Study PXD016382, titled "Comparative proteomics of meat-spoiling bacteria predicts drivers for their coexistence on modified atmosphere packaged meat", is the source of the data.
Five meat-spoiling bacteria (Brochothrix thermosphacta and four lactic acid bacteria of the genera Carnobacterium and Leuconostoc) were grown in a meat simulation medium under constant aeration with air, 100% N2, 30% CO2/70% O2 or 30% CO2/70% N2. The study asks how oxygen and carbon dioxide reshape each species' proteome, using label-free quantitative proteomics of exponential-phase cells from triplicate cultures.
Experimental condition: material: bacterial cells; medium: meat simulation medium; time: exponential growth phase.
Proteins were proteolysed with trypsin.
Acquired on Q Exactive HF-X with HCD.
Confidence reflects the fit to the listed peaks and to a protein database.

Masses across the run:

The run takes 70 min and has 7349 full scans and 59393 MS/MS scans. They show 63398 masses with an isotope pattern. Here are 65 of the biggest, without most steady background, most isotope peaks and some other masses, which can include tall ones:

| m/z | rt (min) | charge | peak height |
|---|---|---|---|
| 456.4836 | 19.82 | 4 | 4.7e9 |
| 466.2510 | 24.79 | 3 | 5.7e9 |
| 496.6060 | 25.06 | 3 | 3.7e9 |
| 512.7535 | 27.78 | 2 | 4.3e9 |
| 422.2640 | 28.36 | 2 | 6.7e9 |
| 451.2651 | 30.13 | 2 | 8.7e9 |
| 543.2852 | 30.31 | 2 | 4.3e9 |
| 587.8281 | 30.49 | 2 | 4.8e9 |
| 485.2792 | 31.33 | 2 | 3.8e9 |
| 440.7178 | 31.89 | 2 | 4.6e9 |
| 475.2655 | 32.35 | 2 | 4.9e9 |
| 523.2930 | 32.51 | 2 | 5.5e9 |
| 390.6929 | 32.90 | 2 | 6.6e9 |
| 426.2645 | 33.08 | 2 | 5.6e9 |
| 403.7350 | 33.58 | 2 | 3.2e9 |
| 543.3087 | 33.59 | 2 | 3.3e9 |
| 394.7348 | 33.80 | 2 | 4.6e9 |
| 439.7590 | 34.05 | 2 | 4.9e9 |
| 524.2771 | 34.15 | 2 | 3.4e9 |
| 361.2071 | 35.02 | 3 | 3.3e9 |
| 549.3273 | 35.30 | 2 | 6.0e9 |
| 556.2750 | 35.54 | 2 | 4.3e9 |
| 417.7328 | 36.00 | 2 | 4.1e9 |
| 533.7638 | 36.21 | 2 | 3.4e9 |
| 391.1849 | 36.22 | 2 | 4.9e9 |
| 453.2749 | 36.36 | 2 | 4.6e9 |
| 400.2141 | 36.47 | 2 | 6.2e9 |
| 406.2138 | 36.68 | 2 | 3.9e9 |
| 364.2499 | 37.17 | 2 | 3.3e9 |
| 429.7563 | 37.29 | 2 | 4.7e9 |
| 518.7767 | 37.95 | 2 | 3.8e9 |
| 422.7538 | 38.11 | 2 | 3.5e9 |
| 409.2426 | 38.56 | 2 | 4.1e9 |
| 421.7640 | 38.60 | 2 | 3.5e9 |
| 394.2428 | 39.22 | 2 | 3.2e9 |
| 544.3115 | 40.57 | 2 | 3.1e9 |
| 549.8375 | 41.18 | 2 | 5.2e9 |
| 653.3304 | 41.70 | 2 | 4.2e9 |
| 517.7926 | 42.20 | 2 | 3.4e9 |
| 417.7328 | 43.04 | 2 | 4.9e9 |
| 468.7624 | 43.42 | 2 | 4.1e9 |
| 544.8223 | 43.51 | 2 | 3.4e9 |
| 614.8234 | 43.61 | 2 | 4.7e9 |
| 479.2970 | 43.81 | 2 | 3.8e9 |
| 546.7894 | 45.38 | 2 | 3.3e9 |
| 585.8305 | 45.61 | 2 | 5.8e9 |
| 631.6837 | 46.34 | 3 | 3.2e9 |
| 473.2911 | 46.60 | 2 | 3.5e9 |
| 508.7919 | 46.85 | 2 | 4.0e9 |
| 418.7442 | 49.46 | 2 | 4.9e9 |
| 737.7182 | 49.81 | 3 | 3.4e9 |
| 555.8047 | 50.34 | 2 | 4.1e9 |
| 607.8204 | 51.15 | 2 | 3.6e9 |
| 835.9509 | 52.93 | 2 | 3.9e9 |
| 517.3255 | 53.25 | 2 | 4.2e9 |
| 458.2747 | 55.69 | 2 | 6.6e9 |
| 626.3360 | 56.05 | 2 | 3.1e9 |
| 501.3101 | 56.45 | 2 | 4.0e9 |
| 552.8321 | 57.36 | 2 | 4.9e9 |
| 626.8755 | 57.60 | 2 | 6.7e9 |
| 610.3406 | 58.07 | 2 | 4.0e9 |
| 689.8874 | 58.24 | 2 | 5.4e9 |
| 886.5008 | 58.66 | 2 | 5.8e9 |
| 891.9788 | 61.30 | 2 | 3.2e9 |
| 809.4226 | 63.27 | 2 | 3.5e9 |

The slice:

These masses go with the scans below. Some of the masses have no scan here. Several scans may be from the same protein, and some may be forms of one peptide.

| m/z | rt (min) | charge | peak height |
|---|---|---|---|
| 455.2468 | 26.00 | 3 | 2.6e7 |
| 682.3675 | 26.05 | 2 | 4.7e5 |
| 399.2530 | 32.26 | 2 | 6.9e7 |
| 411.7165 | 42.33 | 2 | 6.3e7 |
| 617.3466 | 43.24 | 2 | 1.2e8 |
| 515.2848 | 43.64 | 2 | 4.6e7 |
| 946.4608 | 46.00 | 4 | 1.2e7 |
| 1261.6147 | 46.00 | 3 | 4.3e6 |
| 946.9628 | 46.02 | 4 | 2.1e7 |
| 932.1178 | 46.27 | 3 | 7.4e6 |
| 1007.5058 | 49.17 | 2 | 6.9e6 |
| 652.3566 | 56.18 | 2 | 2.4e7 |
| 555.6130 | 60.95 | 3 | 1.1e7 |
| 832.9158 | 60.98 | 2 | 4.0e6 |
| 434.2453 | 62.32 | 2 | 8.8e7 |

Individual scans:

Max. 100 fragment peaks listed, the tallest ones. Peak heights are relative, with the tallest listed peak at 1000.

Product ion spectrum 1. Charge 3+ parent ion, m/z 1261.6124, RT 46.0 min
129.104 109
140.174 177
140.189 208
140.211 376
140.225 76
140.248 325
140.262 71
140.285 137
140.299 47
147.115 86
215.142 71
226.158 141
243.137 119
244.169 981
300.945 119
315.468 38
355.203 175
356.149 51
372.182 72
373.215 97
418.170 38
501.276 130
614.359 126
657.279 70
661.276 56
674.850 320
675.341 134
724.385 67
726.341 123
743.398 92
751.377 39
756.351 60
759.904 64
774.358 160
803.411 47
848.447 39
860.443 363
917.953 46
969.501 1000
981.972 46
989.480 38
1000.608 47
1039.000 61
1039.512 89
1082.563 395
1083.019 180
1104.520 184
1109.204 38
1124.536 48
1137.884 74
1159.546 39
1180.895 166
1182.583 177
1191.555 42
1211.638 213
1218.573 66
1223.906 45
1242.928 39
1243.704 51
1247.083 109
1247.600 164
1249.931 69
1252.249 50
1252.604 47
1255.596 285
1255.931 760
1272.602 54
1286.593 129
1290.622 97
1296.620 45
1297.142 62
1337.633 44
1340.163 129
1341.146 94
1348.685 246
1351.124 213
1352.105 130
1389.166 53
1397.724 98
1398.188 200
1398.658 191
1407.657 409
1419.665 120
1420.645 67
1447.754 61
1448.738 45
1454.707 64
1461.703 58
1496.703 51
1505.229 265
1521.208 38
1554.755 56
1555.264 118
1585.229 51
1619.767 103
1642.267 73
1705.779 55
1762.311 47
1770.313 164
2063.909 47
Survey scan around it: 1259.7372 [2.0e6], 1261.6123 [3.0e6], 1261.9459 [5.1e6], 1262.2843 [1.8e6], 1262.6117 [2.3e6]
Fragment ions: {"y(1)-H2O": 129.10, "y(1)": 147.12, "a(2)": 215.14, "y(2)-H2O": 226.16, "b(2)": 243.14, "y(2)": 244.17, "y(3)-H2O": 355.20, "int PEE": 356.15, "b(3)": 372.18, "y(3)": 373.22, "y(4)": 501.28, "y(5)": 614.36, "b(6)-H2O": 657.28, "y(11)++": 674.85, "y(12)++": 724.39, "int PEEIQE": 726.34, "y(6)": 743.40, "y(13)-NH3++": 751.38, "b(7)-H2O": 756.35, "y(13)++": 759.90, "b(7)": 774.36, "y(14)++": 803.41, "y(15)++": 860.44, "y(16)++": 917.95, "y(8)": 969.50, "y(17)++": 981.97, "b(9)": 989.48, "y(18)++": 1039.00, "y(9)": 1082.56, "b(10)": 1104.52, "y(31)+++": 1137.88, "b(22)-H2O++": 1159.55, "y(32)+++": 1180.90, "y(21)++": 1182.58, "b(11)": 1191.56, "y(10)": 1211.64, "y(33)+++": 1223.91, "y(22)++": 1247.08, "precursor-H2O+++": 1255.60, "precursor-NH3+++": 1255.93, "b(12)-H2O": 1272.60, "b(24)++": 1286.59, "b(12)": 1290.62, "y(23)++": 1296.62, "y(24)++": 1340.16, "y(11)": 1348.69, "b(25)++": 1351.12, "y(25)-NH3++": 1389.17, "b(26)-H2O++": 1398.66, "b(26)++": 1407.66, "b(13)": 1419.67, "y(12)": 1447.75, "y(26)++": 1461.70, "y(27)-NH3++": 1496.70, "y(27)++": 1505.23, "y(28)++": 1554.76, "y(28)++ iso1": 1555.26, "b(29)++": 1585.23, "b(15)": 1619.77, "b(31)++": 1705.78, "y(32)-NH3++": 1762.31, "b(32)++": 1770.31, "b(19)": 2063.91}
Best hit: IEESSEVSKDSVESLSNQDNSAVHEIPEEIQEPK
Est. probability: 99%
Close rivals: n/a

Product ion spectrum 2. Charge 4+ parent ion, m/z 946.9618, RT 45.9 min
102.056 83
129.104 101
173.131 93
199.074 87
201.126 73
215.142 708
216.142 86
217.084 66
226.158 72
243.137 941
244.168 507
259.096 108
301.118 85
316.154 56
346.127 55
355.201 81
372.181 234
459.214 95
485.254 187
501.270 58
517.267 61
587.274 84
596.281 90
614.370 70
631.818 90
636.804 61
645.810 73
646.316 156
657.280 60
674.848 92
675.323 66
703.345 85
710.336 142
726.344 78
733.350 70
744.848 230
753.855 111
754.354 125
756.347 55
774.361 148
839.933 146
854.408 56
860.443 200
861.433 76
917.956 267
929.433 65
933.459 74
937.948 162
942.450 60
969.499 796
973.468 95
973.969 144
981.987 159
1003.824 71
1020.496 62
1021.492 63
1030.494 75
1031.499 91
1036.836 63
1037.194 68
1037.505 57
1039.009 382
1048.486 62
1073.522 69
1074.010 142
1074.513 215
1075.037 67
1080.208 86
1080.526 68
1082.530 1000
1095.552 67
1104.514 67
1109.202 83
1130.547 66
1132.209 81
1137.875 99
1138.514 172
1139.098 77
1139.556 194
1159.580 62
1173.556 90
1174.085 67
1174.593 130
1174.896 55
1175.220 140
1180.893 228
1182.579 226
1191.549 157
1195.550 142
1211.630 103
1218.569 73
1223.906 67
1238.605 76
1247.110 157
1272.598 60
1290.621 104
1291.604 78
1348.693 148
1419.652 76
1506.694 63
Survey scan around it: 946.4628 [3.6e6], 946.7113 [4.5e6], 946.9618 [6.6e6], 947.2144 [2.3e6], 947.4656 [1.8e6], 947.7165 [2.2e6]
Fragment ions: {"imm. E": 102.06, "y(1)-H2O": 129.10, "int SL-CO": 173.13, "int ES-H2O": 199.07, "int SL": 201.13, "a(2)": 215.14, "int ES": 217.08, "y(2)-H2O": 226.16, "b(2)": 243.14, "y(2)": 244.17, "int EE": 259.10, "int SEV": 316.15, "int EES": 346.13, "y(3)-H2O": 355.20, "b(3)": 372.18, "b(4)": 459.21, "y(8)++": 485.25, "y(4)": 501.27, "b(11)-H2O++": 587.27, "b(11)++": 596.28, "b(12)-H2O++": 636.80, "b(12)++": 645.81, "b(12)++ iso1": 646.32, "b(6)-H2O": 657.28, "y(11)++": 674.85, "b(13)++": 710.34, "b(14)-H2O++": 744.85, "b(14)++": 753.86, "b(14)++ iso1": 754.35, "b(7)-H2O": 756.35, "b(7)": 774.36, "y(15)++": 860.44, "y(16)++": 917.96, "y(8)": 969.50, "y(17)-NH3++": 973.47, "y(17)-NH3++ iso1": 973.97, "y(17)++": 981.99, "y(27)+++": 1003.82, "y(18)-NH3++": 1030.49, "y(28)+++": 1036.84, "y(18)++": 1039.01, "y(19)-H2O++": 1073.52, "y(19)-NH3++": 1074.01, "y(19)-NH3++ iso1": 1074.51, "y(19)++": 1082.53, "b(10)": 1104.51, "y(20)-NH3++": 1130.55, "y(31)+++": 1137.88, "b(11)-H2O": 1173.56, "y(21)-NH3++": 1174.09, "y(21)-NH3++ iso1": 1174.59, "y(32)+++": 1180.89, "y(21)++": 1182.58, "b(11)": 1191.55, "y(10)": 1211.63, "y(33)+++": 1223.91, "y(22)-NH3++": 1238.61, "y(22)++": 1247.11, "b(12)-H2O": 1272.60, "b(12)": 1290.62, "y(11)": 1348.69, "b(13)": 1419.65, "b(14)": 1506.69}
Best hit: IEESSEVSKDSVESLSNQDNSAVHEIPEEIQEPK selected as M+2
Est. probability: 99%
Close rivals: n/a

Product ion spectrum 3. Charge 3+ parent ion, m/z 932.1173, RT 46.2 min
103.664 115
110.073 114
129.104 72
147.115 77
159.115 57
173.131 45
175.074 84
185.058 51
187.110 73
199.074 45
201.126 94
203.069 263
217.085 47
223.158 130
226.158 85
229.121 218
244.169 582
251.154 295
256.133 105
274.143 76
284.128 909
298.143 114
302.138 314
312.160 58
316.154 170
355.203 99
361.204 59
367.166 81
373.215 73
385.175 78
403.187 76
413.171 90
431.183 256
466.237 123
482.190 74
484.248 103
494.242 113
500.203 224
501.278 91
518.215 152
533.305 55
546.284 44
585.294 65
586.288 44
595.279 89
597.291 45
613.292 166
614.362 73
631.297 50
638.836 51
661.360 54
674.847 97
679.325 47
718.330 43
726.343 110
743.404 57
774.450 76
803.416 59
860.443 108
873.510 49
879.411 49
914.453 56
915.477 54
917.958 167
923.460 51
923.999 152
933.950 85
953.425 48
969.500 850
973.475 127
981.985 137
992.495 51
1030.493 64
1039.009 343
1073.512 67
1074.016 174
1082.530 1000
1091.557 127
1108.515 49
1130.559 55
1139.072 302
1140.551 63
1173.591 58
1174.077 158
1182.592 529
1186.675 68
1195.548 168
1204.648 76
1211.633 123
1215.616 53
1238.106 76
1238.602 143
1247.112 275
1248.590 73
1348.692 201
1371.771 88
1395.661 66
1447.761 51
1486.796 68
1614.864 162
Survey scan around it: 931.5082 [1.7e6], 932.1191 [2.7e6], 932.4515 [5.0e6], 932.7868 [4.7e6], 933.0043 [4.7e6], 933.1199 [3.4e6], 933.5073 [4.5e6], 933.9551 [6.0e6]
Relative to scan 1, the neutral mass is about 988.49 Da lighter. The peaks in common include that scan's y(11)++, y(12), y(14)++, y(15)++, y(16)++, y(17)++, y(18)++ and y(21)++. Shifted by that mass: that scan's b(11) to 203.07 (b(2) here), b(12) to 302.14 (b(3) here), b(13) to 431.18 (b(4) here).
Fragment ions: {"imm. H": 110.07, "y(1)-H2O": 129.10, "y(1)": 147.12, "int SL-CO": 173.13, "a(2)": 175.07, "b(2)-H2O": 185.06, "y(3)++": 187.11, "int ES-H2O": 199.07, "int SL": 201.13, "b(2)": 203.07, "int ES": 217.09, "y(2)-H2O": 226.16, "int VE": 229.12, "y(2)": 244.17, "a(3)": 274.14, "b(3)-H2O": 284.13, "int SVE-H2O": 298.14, "b(3)": 302.14, "int SVE": 316.15, "y(3)-H2O": 355.20, "y(3)": 373.22, "a(4)": 403.19, "b(4)-H2O": 413.17, "b(4)": 431.18, "y(4)-NH3": 484.25, "b(5)-H2O": 500.20, "y(4)": 501.28, "b(5)": 518.22, "b(6)-H2O": 613.29, "y(5)": 614.36, "b(6)": 631.30, "y(11)++": 674.85, "b(7)": 718.33, "int PEEIQE": 726.34, "y(6)": 743.40, "y(14)++": 803.42, "y(15)++": 860.44, "y(16)++": 917.96, "y(8)": 969.50, "y(17)-NH3++": 973.48, "y(17)++": 981.99, "y(18)-NH3++": 1030.49, "y(18)++": 1039.01, "y(19)-H2O++": 1073.51, "y(19)-NH3++": 1074.02, "y(19)++": 1082.53, "y(20)-NH3++": 1130.56, "y(20)++": 1139.07, "y(21)-NH3++": 1174.08, "y(21)++": 1182.59, "y(10)": 1211.63, "y(22)-H2O++": 1238.11, "y(22)-NH3++": 1238.60, "y(22)++": 1247.11, "y(11)": 1348.69, "y(12)": 1447.76}
Best hit: DSVESLSNQDNSAVHEIPEEIQEPK
Est. probability: 99%
Close rivals: n/a
Probably co-isolated: HLQDGQAELVLQEASVK [z=2] - b(2) 251.15, b(4) 494.24, y(6) 661.36, b(6) 679.33, y(7) 774.45, y(8) 873.51, b(8) 879.41, b(9) 992.50, b(10) 1091.56, b(11) 1204.65, y(13) 1371.77, y(14) 1486.80, y(15) 1614.86

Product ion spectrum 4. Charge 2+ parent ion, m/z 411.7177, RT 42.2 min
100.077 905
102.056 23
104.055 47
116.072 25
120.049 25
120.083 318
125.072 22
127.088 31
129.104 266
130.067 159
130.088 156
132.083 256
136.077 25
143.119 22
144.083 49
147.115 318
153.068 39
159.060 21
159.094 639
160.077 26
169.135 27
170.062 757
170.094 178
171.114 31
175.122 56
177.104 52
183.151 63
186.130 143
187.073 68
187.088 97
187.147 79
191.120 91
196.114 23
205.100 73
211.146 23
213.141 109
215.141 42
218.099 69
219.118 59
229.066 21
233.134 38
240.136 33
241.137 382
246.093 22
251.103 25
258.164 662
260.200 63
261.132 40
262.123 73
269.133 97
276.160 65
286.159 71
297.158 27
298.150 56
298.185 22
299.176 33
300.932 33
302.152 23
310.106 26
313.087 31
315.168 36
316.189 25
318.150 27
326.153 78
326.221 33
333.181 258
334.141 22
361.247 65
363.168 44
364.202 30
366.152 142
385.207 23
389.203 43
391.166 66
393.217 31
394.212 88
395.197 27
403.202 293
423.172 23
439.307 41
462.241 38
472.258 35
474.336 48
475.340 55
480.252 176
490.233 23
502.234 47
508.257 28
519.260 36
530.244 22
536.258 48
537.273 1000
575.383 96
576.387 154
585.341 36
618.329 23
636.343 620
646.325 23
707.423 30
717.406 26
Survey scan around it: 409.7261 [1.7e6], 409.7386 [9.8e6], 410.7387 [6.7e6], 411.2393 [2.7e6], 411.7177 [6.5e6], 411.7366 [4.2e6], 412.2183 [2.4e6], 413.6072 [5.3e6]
Fragment ions: {"imm. E": 102.06, "imm. F": 120.08, "y(1)-H2O": 129.10, "y(1)-NH3": 130.09, "y(1)": 147.12, "imm. W": 159.09, "int GF-CO": 177.10, "int GE": 187.07, "int GF": 205.10, "a(2)": 258.16, "int GFG": 262.12, "y(2)": 276.16, "b(2)": 286.16, "y(3)-H2O": 315.17, "y(3)": 333.18, "int GFGE": 391.17, "precursor-NH3++": 403.20, "y(4)-H2O": 462.24, "y(4)": 480.25, "y(5)-H2O": 519.26, "y(5)": 537.27, "y(6)-H2O": 618.33, "y(6)": 636.34}
Best hit: WVGFGEK
Est. probability: 99%
Close rivals: n/a

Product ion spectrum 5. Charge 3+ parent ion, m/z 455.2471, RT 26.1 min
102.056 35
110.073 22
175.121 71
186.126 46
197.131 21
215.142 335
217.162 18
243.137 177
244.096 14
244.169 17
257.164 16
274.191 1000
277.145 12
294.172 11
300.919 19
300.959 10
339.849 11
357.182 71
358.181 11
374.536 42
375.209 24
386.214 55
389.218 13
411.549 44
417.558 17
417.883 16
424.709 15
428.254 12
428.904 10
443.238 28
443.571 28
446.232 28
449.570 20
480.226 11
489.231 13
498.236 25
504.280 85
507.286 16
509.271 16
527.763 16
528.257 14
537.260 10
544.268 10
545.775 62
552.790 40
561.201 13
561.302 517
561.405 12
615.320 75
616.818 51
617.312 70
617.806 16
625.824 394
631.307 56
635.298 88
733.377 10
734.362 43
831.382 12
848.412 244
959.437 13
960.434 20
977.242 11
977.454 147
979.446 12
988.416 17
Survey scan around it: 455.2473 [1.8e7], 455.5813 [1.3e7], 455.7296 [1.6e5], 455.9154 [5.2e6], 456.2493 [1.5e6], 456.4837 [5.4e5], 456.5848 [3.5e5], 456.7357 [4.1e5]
Fragment ions: {"imm. E": 102.06, "imm. H": 110.07, "y(1)": 175.12, "a(2)": 215.14, "b(2)": 243.14, "int EN": 244.10, "y(2)-NH3": 257.16, "y(2)": 274.19, "int HR": 294.17, "b(3)": 357.18, "y(9)+++": 374.54, "b(6)++": 375.21, "y(6)++": 386.21, "y(3)": 389.22, "y(7)-NH3++": 446.23, "precursor-NH3+++": 449.57, "int ENVH": 480.23, "int RPED": 498.24, "y(8)++": 504.28, "int NVHR": 507.29, "b(9)-NH3++": 537.26, "b(9)++": 545.78, "y(9)-NH3++": 552.79, "y(9)++": 561.30, "y(5)": 615.32, "y(10)-H2O++": 616.82, "y(10)-NH3++": 617.31, "y(10)++": 625.82}
Best hit: LENVHRPEDVR
Est. probability: 99%
Close rivals: n/a

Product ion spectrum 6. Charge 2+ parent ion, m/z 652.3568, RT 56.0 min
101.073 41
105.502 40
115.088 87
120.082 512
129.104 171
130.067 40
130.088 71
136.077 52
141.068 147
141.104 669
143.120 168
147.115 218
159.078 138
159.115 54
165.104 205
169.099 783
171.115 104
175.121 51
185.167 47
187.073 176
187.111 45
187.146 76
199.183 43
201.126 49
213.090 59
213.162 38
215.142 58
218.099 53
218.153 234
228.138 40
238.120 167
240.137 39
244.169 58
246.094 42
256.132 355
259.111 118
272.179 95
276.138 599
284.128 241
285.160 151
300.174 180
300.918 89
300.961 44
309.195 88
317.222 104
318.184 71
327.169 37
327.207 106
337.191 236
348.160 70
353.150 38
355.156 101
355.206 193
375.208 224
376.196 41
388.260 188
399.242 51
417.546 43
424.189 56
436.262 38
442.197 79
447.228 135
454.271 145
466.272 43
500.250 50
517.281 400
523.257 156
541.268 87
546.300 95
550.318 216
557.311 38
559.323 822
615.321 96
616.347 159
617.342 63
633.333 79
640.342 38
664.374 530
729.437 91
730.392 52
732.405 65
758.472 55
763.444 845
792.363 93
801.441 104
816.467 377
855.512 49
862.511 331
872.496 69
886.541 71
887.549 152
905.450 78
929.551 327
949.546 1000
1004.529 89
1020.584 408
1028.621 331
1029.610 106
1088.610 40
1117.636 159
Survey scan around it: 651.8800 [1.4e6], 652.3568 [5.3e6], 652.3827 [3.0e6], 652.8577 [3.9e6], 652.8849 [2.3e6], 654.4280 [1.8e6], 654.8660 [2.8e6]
Fragment ions: {"imm. F": 120.08, "y(1)-H2O": 129.10, "y(1)-NH3": 130.09, "int PA-CO": 141.10, "int AV-CO": 143.12, "y(1)": 147.12, "a(2)": 159.08, "int SV-CO": 159.12, "int PA": 169.10, "int AV": 171.12, "b(2)": 187.07, "int SV": 187.11, "y(2)-NH3": 201.13, "int DP": 213.09, "y(2)": 218.15, "a(3)": 256.13, "b(3)": 284.13, "y(3)": 317.22, "int FEA": 348.16, "y(4)": 388.26, "b(5)-H2O": 424.19, "b(5)": 442.20, "int VFEA": 447.23, "int PASVV": 454.27, "y(9)-H2O++": 466.27, "b(6)-H2O": 523.26, "b(6)": 541.27, "y(11)-H2O++": 550.32, "y(11)++": 559.32, "b(7)": 640.34, "y(6)": 664.37, "y(7)": 763.44, "y(8)": 862.51, "y(9)": 949.55, "y(10)": 1020.58, "y(11)": 1117.64}
Best hit: ADPASVVFEAVAK
Est. probability: 99%
Close rivals: n/a

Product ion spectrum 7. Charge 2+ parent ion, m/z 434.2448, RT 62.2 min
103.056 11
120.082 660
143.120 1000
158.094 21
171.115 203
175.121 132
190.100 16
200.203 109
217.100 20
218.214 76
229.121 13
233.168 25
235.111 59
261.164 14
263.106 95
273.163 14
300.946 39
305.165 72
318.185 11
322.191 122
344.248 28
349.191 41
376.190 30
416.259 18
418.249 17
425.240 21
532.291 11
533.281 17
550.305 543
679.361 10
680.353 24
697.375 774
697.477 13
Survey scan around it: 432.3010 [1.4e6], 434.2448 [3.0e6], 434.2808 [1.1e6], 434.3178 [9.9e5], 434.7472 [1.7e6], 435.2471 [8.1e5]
Fragment ions: {"imm. F": 120.08, "a(2)": 143.12, "y(1)-NH3": 158.09, "b(2)": 171.12, "y(1)": 175.12, "int DI": 229.12, "int LF-CO": 233.17, "int FD-CO": 235.11, "int LF": 261.16, "int FD": 263.11, "y(2)-NH3": 305.17, "b(3)": 318.19, "y(2)": 322.19, "y(5)++": 349.19, "int LFD": 376.19, "y(3)-NH3": 418.25, "precursor-H2O++": 425.24, "y(4)-H2O": 532.29, "y(4)-NH3": 533.28, "y(4)": 550.31, "y(5)-H2O": 679.36, "y(5)-NH3": 680.35, "y(5)": 697.38}
Best hit: GLFDIFR
Est. probability: 70%
Close rivals: n/a

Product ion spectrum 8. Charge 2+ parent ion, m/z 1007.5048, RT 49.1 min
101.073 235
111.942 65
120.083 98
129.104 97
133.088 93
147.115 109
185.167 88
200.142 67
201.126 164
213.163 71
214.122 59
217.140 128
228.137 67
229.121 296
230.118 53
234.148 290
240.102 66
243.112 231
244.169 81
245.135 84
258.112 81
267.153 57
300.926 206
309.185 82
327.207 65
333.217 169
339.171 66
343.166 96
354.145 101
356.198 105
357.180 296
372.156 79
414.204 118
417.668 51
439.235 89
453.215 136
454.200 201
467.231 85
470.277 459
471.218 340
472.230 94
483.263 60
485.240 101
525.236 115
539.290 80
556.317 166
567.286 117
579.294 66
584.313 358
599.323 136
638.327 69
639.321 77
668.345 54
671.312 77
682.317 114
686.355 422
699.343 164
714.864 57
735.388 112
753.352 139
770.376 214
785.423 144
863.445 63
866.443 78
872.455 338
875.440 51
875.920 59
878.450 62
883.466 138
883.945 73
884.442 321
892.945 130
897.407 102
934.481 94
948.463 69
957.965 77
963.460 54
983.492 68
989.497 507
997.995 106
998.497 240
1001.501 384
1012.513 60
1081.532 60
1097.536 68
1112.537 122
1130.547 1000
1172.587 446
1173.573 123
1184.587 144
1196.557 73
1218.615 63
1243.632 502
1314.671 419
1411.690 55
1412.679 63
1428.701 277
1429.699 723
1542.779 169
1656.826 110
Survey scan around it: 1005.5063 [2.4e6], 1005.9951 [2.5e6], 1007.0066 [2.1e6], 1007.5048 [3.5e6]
Fragment ions: {"imm. Q": 101.07, "y(1)-H2O": 129.10, "y(1)": 147.12, "int NL-CO": 200.14, "a(2)": 201.13, "int NL": 228.14, "b(2)": 229.12, "int EQ-CO": 230.12, "y(2)": 234.15, "int EQ-H2O": 240.10, "int QN": 243.11, "int EQ": 258.11, "y(3)": 333.22, "b(3)-H2O": 339.17, "int NLD": 343.17, "int SEH": 354.15, "int QNL": 356.20, "b(3)": 357.18, "int EQN": 372.16, "int NLDA": 414.20, "b(4)-H2O": 453.22, "b(4)-NH3": 454.20, "y(4)": 470.28, "int EQNL": 485.24, "a(5)": 556.32, "b(5)-NH3": 567.29, "b(5)": 584.31, "y(5)": 599.32, "y(6)-H2O": 668.35, "b(6)-NH3": 682.32, "y(6)": 686.36, "b(6)": 699.34, "b(7)-NH3": 753.35, "b(7)": 770.38, "y(7)": 785.42, "b(8)-NH3": 866.44, "y(8)": 872.46, "b(8)": 883.47, "y(16)-H2O++": 883.95, "y(16)-NH3++": 884.44, "y(16)++": 892.95, "y(17)-H2O++": 948.46, "y(9)-H2O": 983.49, "precursor-H2O++": 998.00, "precursor-NH3++": 998.50, "y(9)": 1001.50, "b(9)": 1012.51, "y(10)-H2O": 1112.54, "y(10)": 1130.55, "y(11)": 1243.63, "y(12)": 1314.67, "y(13)-H2O": 1411.69, "y(13)-NH3": 1412.68, "y(13)": 1429.70, "y(14)": 1542.78, "y(15)": 1656.83}
Best hit: VEQNLDAIEESVSEHVSK selected as M+1
Est. probability: 99%
Close rivals: n/a

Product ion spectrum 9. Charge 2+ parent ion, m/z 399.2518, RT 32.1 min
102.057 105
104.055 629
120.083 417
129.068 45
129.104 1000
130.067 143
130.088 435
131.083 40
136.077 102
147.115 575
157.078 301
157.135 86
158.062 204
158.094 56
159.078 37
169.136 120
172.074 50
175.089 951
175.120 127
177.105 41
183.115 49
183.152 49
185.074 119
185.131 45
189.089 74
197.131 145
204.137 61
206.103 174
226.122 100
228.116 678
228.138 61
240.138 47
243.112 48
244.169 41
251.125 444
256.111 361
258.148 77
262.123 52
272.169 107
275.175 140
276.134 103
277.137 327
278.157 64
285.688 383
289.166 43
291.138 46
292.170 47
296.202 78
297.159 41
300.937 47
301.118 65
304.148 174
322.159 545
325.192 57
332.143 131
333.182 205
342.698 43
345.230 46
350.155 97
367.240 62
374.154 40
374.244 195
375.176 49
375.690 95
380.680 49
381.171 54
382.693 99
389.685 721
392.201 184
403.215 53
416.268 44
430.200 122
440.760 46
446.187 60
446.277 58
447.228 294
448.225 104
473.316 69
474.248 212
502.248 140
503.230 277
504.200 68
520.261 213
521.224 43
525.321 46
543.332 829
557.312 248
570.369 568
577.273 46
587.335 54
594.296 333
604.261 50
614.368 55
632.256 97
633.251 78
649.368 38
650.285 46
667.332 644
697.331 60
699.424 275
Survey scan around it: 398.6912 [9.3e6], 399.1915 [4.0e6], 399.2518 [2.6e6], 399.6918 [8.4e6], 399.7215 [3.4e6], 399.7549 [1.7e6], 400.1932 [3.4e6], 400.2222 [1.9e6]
Fragment ions: {"b(2)": 129.07, "y(1)-H2O": 129.10, "y(1)-NH3": 130.09, "y(1)": 147.12, "y(2)": 204.14, "b(3)": 228.14, "y(3)-NH3": 258.15, "y(3)": 275.18, "y(6)++": 285.69, "b(4)": 325.19, "y(4)": 374.24, "y(5)": 473.32, "y(6)": 570.37}
Best hit: AGVPVVAGK
Est. probability: 99%
Close rivals: n/a

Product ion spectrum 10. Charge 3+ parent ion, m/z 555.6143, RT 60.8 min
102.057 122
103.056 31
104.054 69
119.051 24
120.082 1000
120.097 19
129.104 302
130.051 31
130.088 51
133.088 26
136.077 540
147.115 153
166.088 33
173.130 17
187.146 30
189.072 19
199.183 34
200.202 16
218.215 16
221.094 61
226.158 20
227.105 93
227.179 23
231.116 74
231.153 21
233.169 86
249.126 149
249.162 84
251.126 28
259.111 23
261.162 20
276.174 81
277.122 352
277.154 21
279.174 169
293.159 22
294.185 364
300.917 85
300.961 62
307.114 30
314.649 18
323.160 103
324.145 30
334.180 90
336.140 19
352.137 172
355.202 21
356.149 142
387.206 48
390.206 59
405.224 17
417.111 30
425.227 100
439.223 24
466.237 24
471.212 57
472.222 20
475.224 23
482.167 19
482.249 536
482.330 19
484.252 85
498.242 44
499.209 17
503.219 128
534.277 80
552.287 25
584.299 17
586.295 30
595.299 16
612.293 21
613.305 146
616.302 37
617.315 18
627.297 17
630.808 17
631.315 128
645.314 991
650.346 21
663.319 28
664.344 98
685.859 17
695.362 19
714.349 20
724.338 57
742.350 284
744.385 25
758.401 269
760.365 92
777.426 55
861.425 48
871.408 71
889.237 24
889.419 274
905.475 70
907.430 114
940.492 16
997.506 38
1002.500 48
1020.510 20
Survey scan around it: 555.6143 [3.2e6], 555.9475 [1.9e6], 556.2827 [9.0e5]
Fragment ions: {"a(1)": 102.06, "imm. M": 104.05, "imm. F": 120.08, "y(1)-H2O": 129.10, "y(1)-NH3": 130.09, "imm. Y": 136.08, "y(1)": 147.12, "int GM": 189.07, "int YG": 221.09, "int KP": 226.16, "int PE": 227.11, "int FI-CO": 233.17, "a(2)": 249.13, "b(2)-H2O": 259.11, "int FI": 261.16, "y(2)-H2O": 276.17, "b(2)": 277.12, "y(2)": 294.19, "y(5)-NH3++": 314.65, "y(5)++": 323.16, "int IYG": 334.18, "int GMF": 336.14, "int YGM": 352.14, "int KPE": 355.20, "int PEE": 356.15, "b(3)-H2O": 387.21, "int EFI": 390.21, "y(3)": 425.23, "y(4)": 482.25, "int YGMF": 499.21, "int PEEF": 503.22, "b(10)-NH3++": 612.29, "b(5)-H2O": 613.31, "int PEEFI": 616.30, "y(10)++": 630.81, "b(5)": 631.32, "y(5)": 645.31, "y(11)-H2O++": 685.86, "b(6)-H2O": 742.35, "y(6)": 758.40, "b(6)": 760.37, "b(7)-H2O": 889.42, "y(7)": 905.48, "b(7)": 907.43, "b(8)-H2O": 1002.50, "b(8)": 1020.51}
Best hit: EFKPEEFIYGMFK
Est. probability: 99%
Close rivals: n/a

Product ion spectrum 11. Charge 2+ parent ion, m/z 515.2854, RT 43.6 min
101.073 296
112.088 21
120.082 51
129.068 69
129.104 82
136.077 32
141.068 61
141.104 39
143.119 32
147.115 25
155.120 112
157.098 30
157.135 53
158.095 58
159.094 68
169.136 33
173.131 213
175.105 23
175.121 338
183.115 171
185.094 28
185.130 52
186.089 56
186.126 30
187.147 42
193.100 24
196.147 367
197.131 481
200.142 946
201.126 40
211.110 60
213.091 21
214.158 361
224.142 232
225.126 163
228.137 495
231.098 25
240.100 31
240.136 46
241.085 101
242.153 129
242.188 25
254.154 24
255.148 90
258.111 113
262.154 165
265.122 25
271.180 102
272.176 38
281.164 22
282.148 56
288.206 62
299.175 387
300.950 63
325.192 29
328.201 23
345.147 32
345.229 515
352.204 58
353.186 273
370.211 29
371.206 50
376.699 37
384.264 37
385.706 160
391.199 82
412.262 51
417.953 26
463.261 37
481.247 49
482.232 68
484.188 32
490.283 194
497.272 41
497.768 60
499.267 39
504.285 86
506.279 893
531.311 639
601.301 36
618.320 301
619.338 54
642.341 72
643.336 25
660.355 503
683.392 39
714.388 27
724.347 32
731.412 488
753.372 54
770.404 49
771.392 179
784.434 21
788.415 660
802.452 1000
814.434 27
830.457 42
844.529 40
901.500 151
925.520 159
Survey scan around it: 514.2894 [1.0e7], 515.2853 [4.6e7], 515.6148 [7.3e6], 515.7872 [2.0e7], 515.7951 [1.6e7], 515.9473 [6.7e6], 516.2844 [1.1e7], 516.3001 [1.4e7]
Fragment ions: {"a(1)": 101.07, "imm. R-NH3": 112.09, "y(1)-NH3": 158.10, "imm. W": 159.09, "y(1)": 175.12, "a(2)": 214.16, "b(2)-H2O": 224.14, "b(2)-NH3": 225.13, "int QE-H2O": 240.10, "b(2)": 242.15, "int QE": 258.11, "y(2)-NH3": 271.18, "y(2)": 288.21, "y(3)-NH3": 328.20, "y(3)": 345.23, "b(3)-H2O": 352.20, "b(3)-NH3": 353.19, "b(3)": 370.21, "y(6)-H2O++": 385.71, "b(4)-H2O": 481.25, "b(4)-NH3": 482.23, "precursor-H2O++": 506.28, "y(4)": 531.31, "y(5)-H2O": 642.34, "y(5)": 660.36, "b(6)-H2O": 724.35, "y(6)-H2O": 770.40, "y(6)-NH3": 771.39, "y(6)": 788.42, "y(7)": 901.50}
Best hit: QLQEWGLR
Est. probability: 50%
Close rivals: QLQEWGIR 50%
The sequence fits with Ile and with Leu.
Probably co-isolated: NLALNIESR [z=2] - b(2) 228.14, y(2) 262.15, b(3) 299.18, y(3) 391.20, b(4) 412.26, y(4) 504.29, y(6) 731.41, y(7) 802.45

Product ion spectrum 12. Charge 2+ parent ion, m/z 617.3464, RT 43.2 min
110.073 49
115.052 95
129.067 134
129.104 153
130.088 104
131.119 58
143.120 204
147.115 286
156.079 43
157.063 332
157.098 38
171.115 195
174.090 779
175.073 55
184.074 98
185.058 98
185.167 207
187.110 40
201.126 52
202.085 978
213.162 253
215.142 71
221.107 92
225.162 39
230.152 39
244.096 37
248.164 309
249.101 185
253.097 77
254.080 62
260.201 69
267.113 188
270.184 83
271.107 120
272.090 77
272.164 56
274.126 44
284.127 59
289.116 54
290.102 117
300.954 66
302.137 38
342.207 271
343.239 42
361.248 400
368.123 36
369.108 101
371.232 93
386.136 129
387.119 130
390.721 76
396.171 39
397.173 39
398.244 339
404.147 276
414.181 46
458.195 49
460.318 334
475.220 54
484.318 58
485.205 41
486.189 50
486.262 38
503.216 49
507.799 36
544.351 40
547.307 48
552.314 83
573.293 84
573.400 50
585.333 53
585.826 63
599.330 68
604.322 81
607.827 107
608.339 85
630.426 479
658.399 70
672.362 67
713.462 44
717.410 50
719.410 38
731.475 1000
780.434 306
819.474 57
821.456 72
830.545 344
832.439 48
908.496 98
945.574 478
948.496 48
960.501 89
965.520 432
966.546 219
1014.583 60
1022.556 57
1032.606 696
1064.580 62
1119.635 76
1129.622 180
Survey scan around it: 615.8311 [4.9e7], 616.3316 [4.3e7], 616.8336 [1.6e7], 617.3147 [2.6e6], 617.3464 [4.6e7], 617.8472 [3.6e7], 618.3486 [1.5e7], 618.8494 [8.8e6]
Fragment ions: {"y(1)-H2O": 129.10, "y(1)-NH3": 130.09, "int GI-CO": 143.12, "y(1)": 147.12, "int SS-H2O": 157.06, "int GI": 171.12, "a(2)": 174.09, "int SS": 175.07, "b(2)-H2O": 184.07, "b(2)-NH3": 185.06, "int IV-CO": 185.17, "int VT": 201.13, "b(2)": 202.09, "int IV": 213.16, "int LT": 215.14, "y(2)-H2O": 230.15, "y(2)": 248.16, "int GIV": 270.18, "b(3)-H2O": 271.11, "b(3)-NH3": 272.09, "int TGI": 272.16, "int SDV-H2O": 284.13, "b(3)": 289.12, "int SSD": 290.10, "int SDV": 302.14, "y(3)-H2O": 343.24, "y(3)": 361.25, "int VTGI": 371.23, "b(4)-H2O": 386.14, "b(4)-NH3": 387.12, "b(4)": 404.15, "y(4)": 460.32, "a(5)": 475.22, "b(5)-H2O": 485.21, "b(5)-NH3": 486.19, "b(5)": 503.22, "y(10)-H2O++": 507.80, "y(5)": 573.40, "precursor-H2O++": 608.34, "y(6)": 630.43, "y(7)-H2O": 713.46, "y(7)": 731.48, "y(8)": 830.55, "y(9)": 945.57, "y(10)": 1032.61, "y(11)": 1119.64}
Best hit: NSSDVTGIVLTK
Est. probability: 99%
Close rivals: n/a

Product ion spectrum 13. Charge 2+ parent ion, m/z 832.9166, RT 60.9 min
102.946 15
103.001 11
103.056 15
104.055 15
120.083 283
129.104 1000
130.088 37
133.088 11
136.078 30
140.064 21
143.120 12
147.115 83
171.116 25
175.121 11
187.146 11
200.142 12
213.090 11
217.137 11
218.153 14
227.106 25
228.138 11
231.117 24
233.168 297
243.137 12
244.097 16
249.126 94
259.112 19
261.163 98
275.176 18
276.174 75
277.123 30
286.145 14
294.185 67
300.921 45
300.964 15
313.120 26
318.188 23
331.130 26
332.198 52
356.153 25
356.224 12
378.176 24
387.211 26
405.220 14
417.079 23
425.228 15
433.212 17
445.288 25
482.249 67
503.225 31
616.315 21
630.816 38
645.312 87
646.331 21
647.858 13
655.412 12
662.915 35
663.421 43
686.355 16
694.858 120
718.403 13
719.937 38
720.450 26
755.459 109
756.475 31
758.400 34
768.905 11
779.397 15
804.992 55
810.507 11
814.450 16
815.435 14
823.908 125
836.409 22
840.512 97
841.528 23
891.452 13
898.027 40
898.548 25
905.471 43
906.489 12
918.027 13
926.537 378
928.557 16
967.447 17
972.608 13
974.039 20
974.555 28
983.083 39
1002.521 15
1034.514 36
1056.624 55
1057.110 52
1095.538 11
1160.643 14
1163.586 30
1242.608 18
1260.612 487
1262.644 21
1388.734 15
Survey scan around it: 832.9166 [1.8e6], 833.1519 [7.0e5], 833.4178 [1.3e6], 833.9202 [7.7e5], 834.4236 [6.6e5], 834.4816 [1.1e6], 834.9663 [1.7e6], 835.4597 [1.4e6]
The same neutral mass as scan 10, at another charge and at about the same time. The peaks in common include that scan's y(1), y(2), y(3), y(4), y(5), y(6), y(7) and y(10)++.
Fragment ions: {"imm. M": 104.06, "imm. F": 120.08, "y(1)-H2O": 129.10, "y(1)-NH3": 130.09, "imm. Y": 136.08, "y(1)": 147.12, "a(2)": 249.13, "b(2)-H2O": 259.11, "y(2)-H2O": 276.17, "b(2)": 277.12, "y(2)": 294.19, "b(3)-H2O": 387.21, "b(3)": 405.22, "y(3)": 425.23, "y(4)": 482.25, "y(10)++": 630.82, "y(5)": 645.31, "y(11)++": 694.86, "y(6)": 758.40, "precursor-H2O++": 823.91, "y(7)": 905.47, "y(8)": 1034.51, "y(10)-H2O": 1242.61, "y(10)": 1260.61}
Best hit: EFKPEEFIYGMFK
Est. probability: 99%
Close rivals: n/a

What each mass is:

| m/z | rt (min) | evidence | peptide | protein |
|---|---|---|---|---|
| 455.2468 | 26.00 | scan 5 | LENVHRPEDVR | ftsY |
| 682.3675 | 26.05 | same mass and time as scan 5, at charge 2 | LENVHRPEDVR | ftsY |
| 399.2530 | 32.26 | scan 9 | AGVPVVAGK | ftsY |
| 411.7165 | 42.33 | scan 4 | WVGFGEK | ftsY |
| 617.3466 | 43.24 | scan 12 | NSSDVTGIVLTK | ftsY |
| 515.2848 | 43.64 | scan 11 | QLQEWGLR (I or L uncertain) | ftsY |
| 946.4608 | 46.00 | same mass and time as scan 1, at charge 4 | IEESSEVSKDSVESLSNQDNSAVHEIPEEIQEPK | ftsY |
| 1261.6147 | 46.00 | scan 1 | IEESSEVSKDSVESLSNQDNSAVHEIPEEIQEPK | ftsY |
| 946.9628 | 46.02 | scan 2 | IEESSEVSKDSVESLSNQDNSAVHEIPEEIQEPK selected as M+2 | ftsY |
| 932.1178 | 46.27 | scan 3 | DSVESLSNQDNSAVHEIPEEIQEPK | ftsY |
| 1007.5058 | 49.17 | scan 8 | VEQNLDAIEESVSEHVSK selected as M+1 | ftsY |
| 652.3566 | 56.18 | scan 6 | ADPASVVFEAVAK | ftsY |
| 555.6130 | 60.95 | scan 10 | EFKPEEFIYGMFK | ftsY |
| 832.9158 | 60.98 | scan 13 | EFKPEEFIYGMFK | ftsY |
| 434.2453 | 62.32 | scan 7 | GLFDIFR (uncertain) | ftsY, if the peptide is right |

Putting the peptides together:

- Scans 1, 2, 3, 4, 5, 6, 8, 9, 10, 11, 12 and 13: 10 peptides of Signal recognition particle receptor FtsY (ftsY, A0A9Q3T0A0). These scans cover residues 12-63, 144-154, 229-245, 248-260, 326-337, 360-366 and 372-384 of its 388 residues. Scan 7 may belong here too.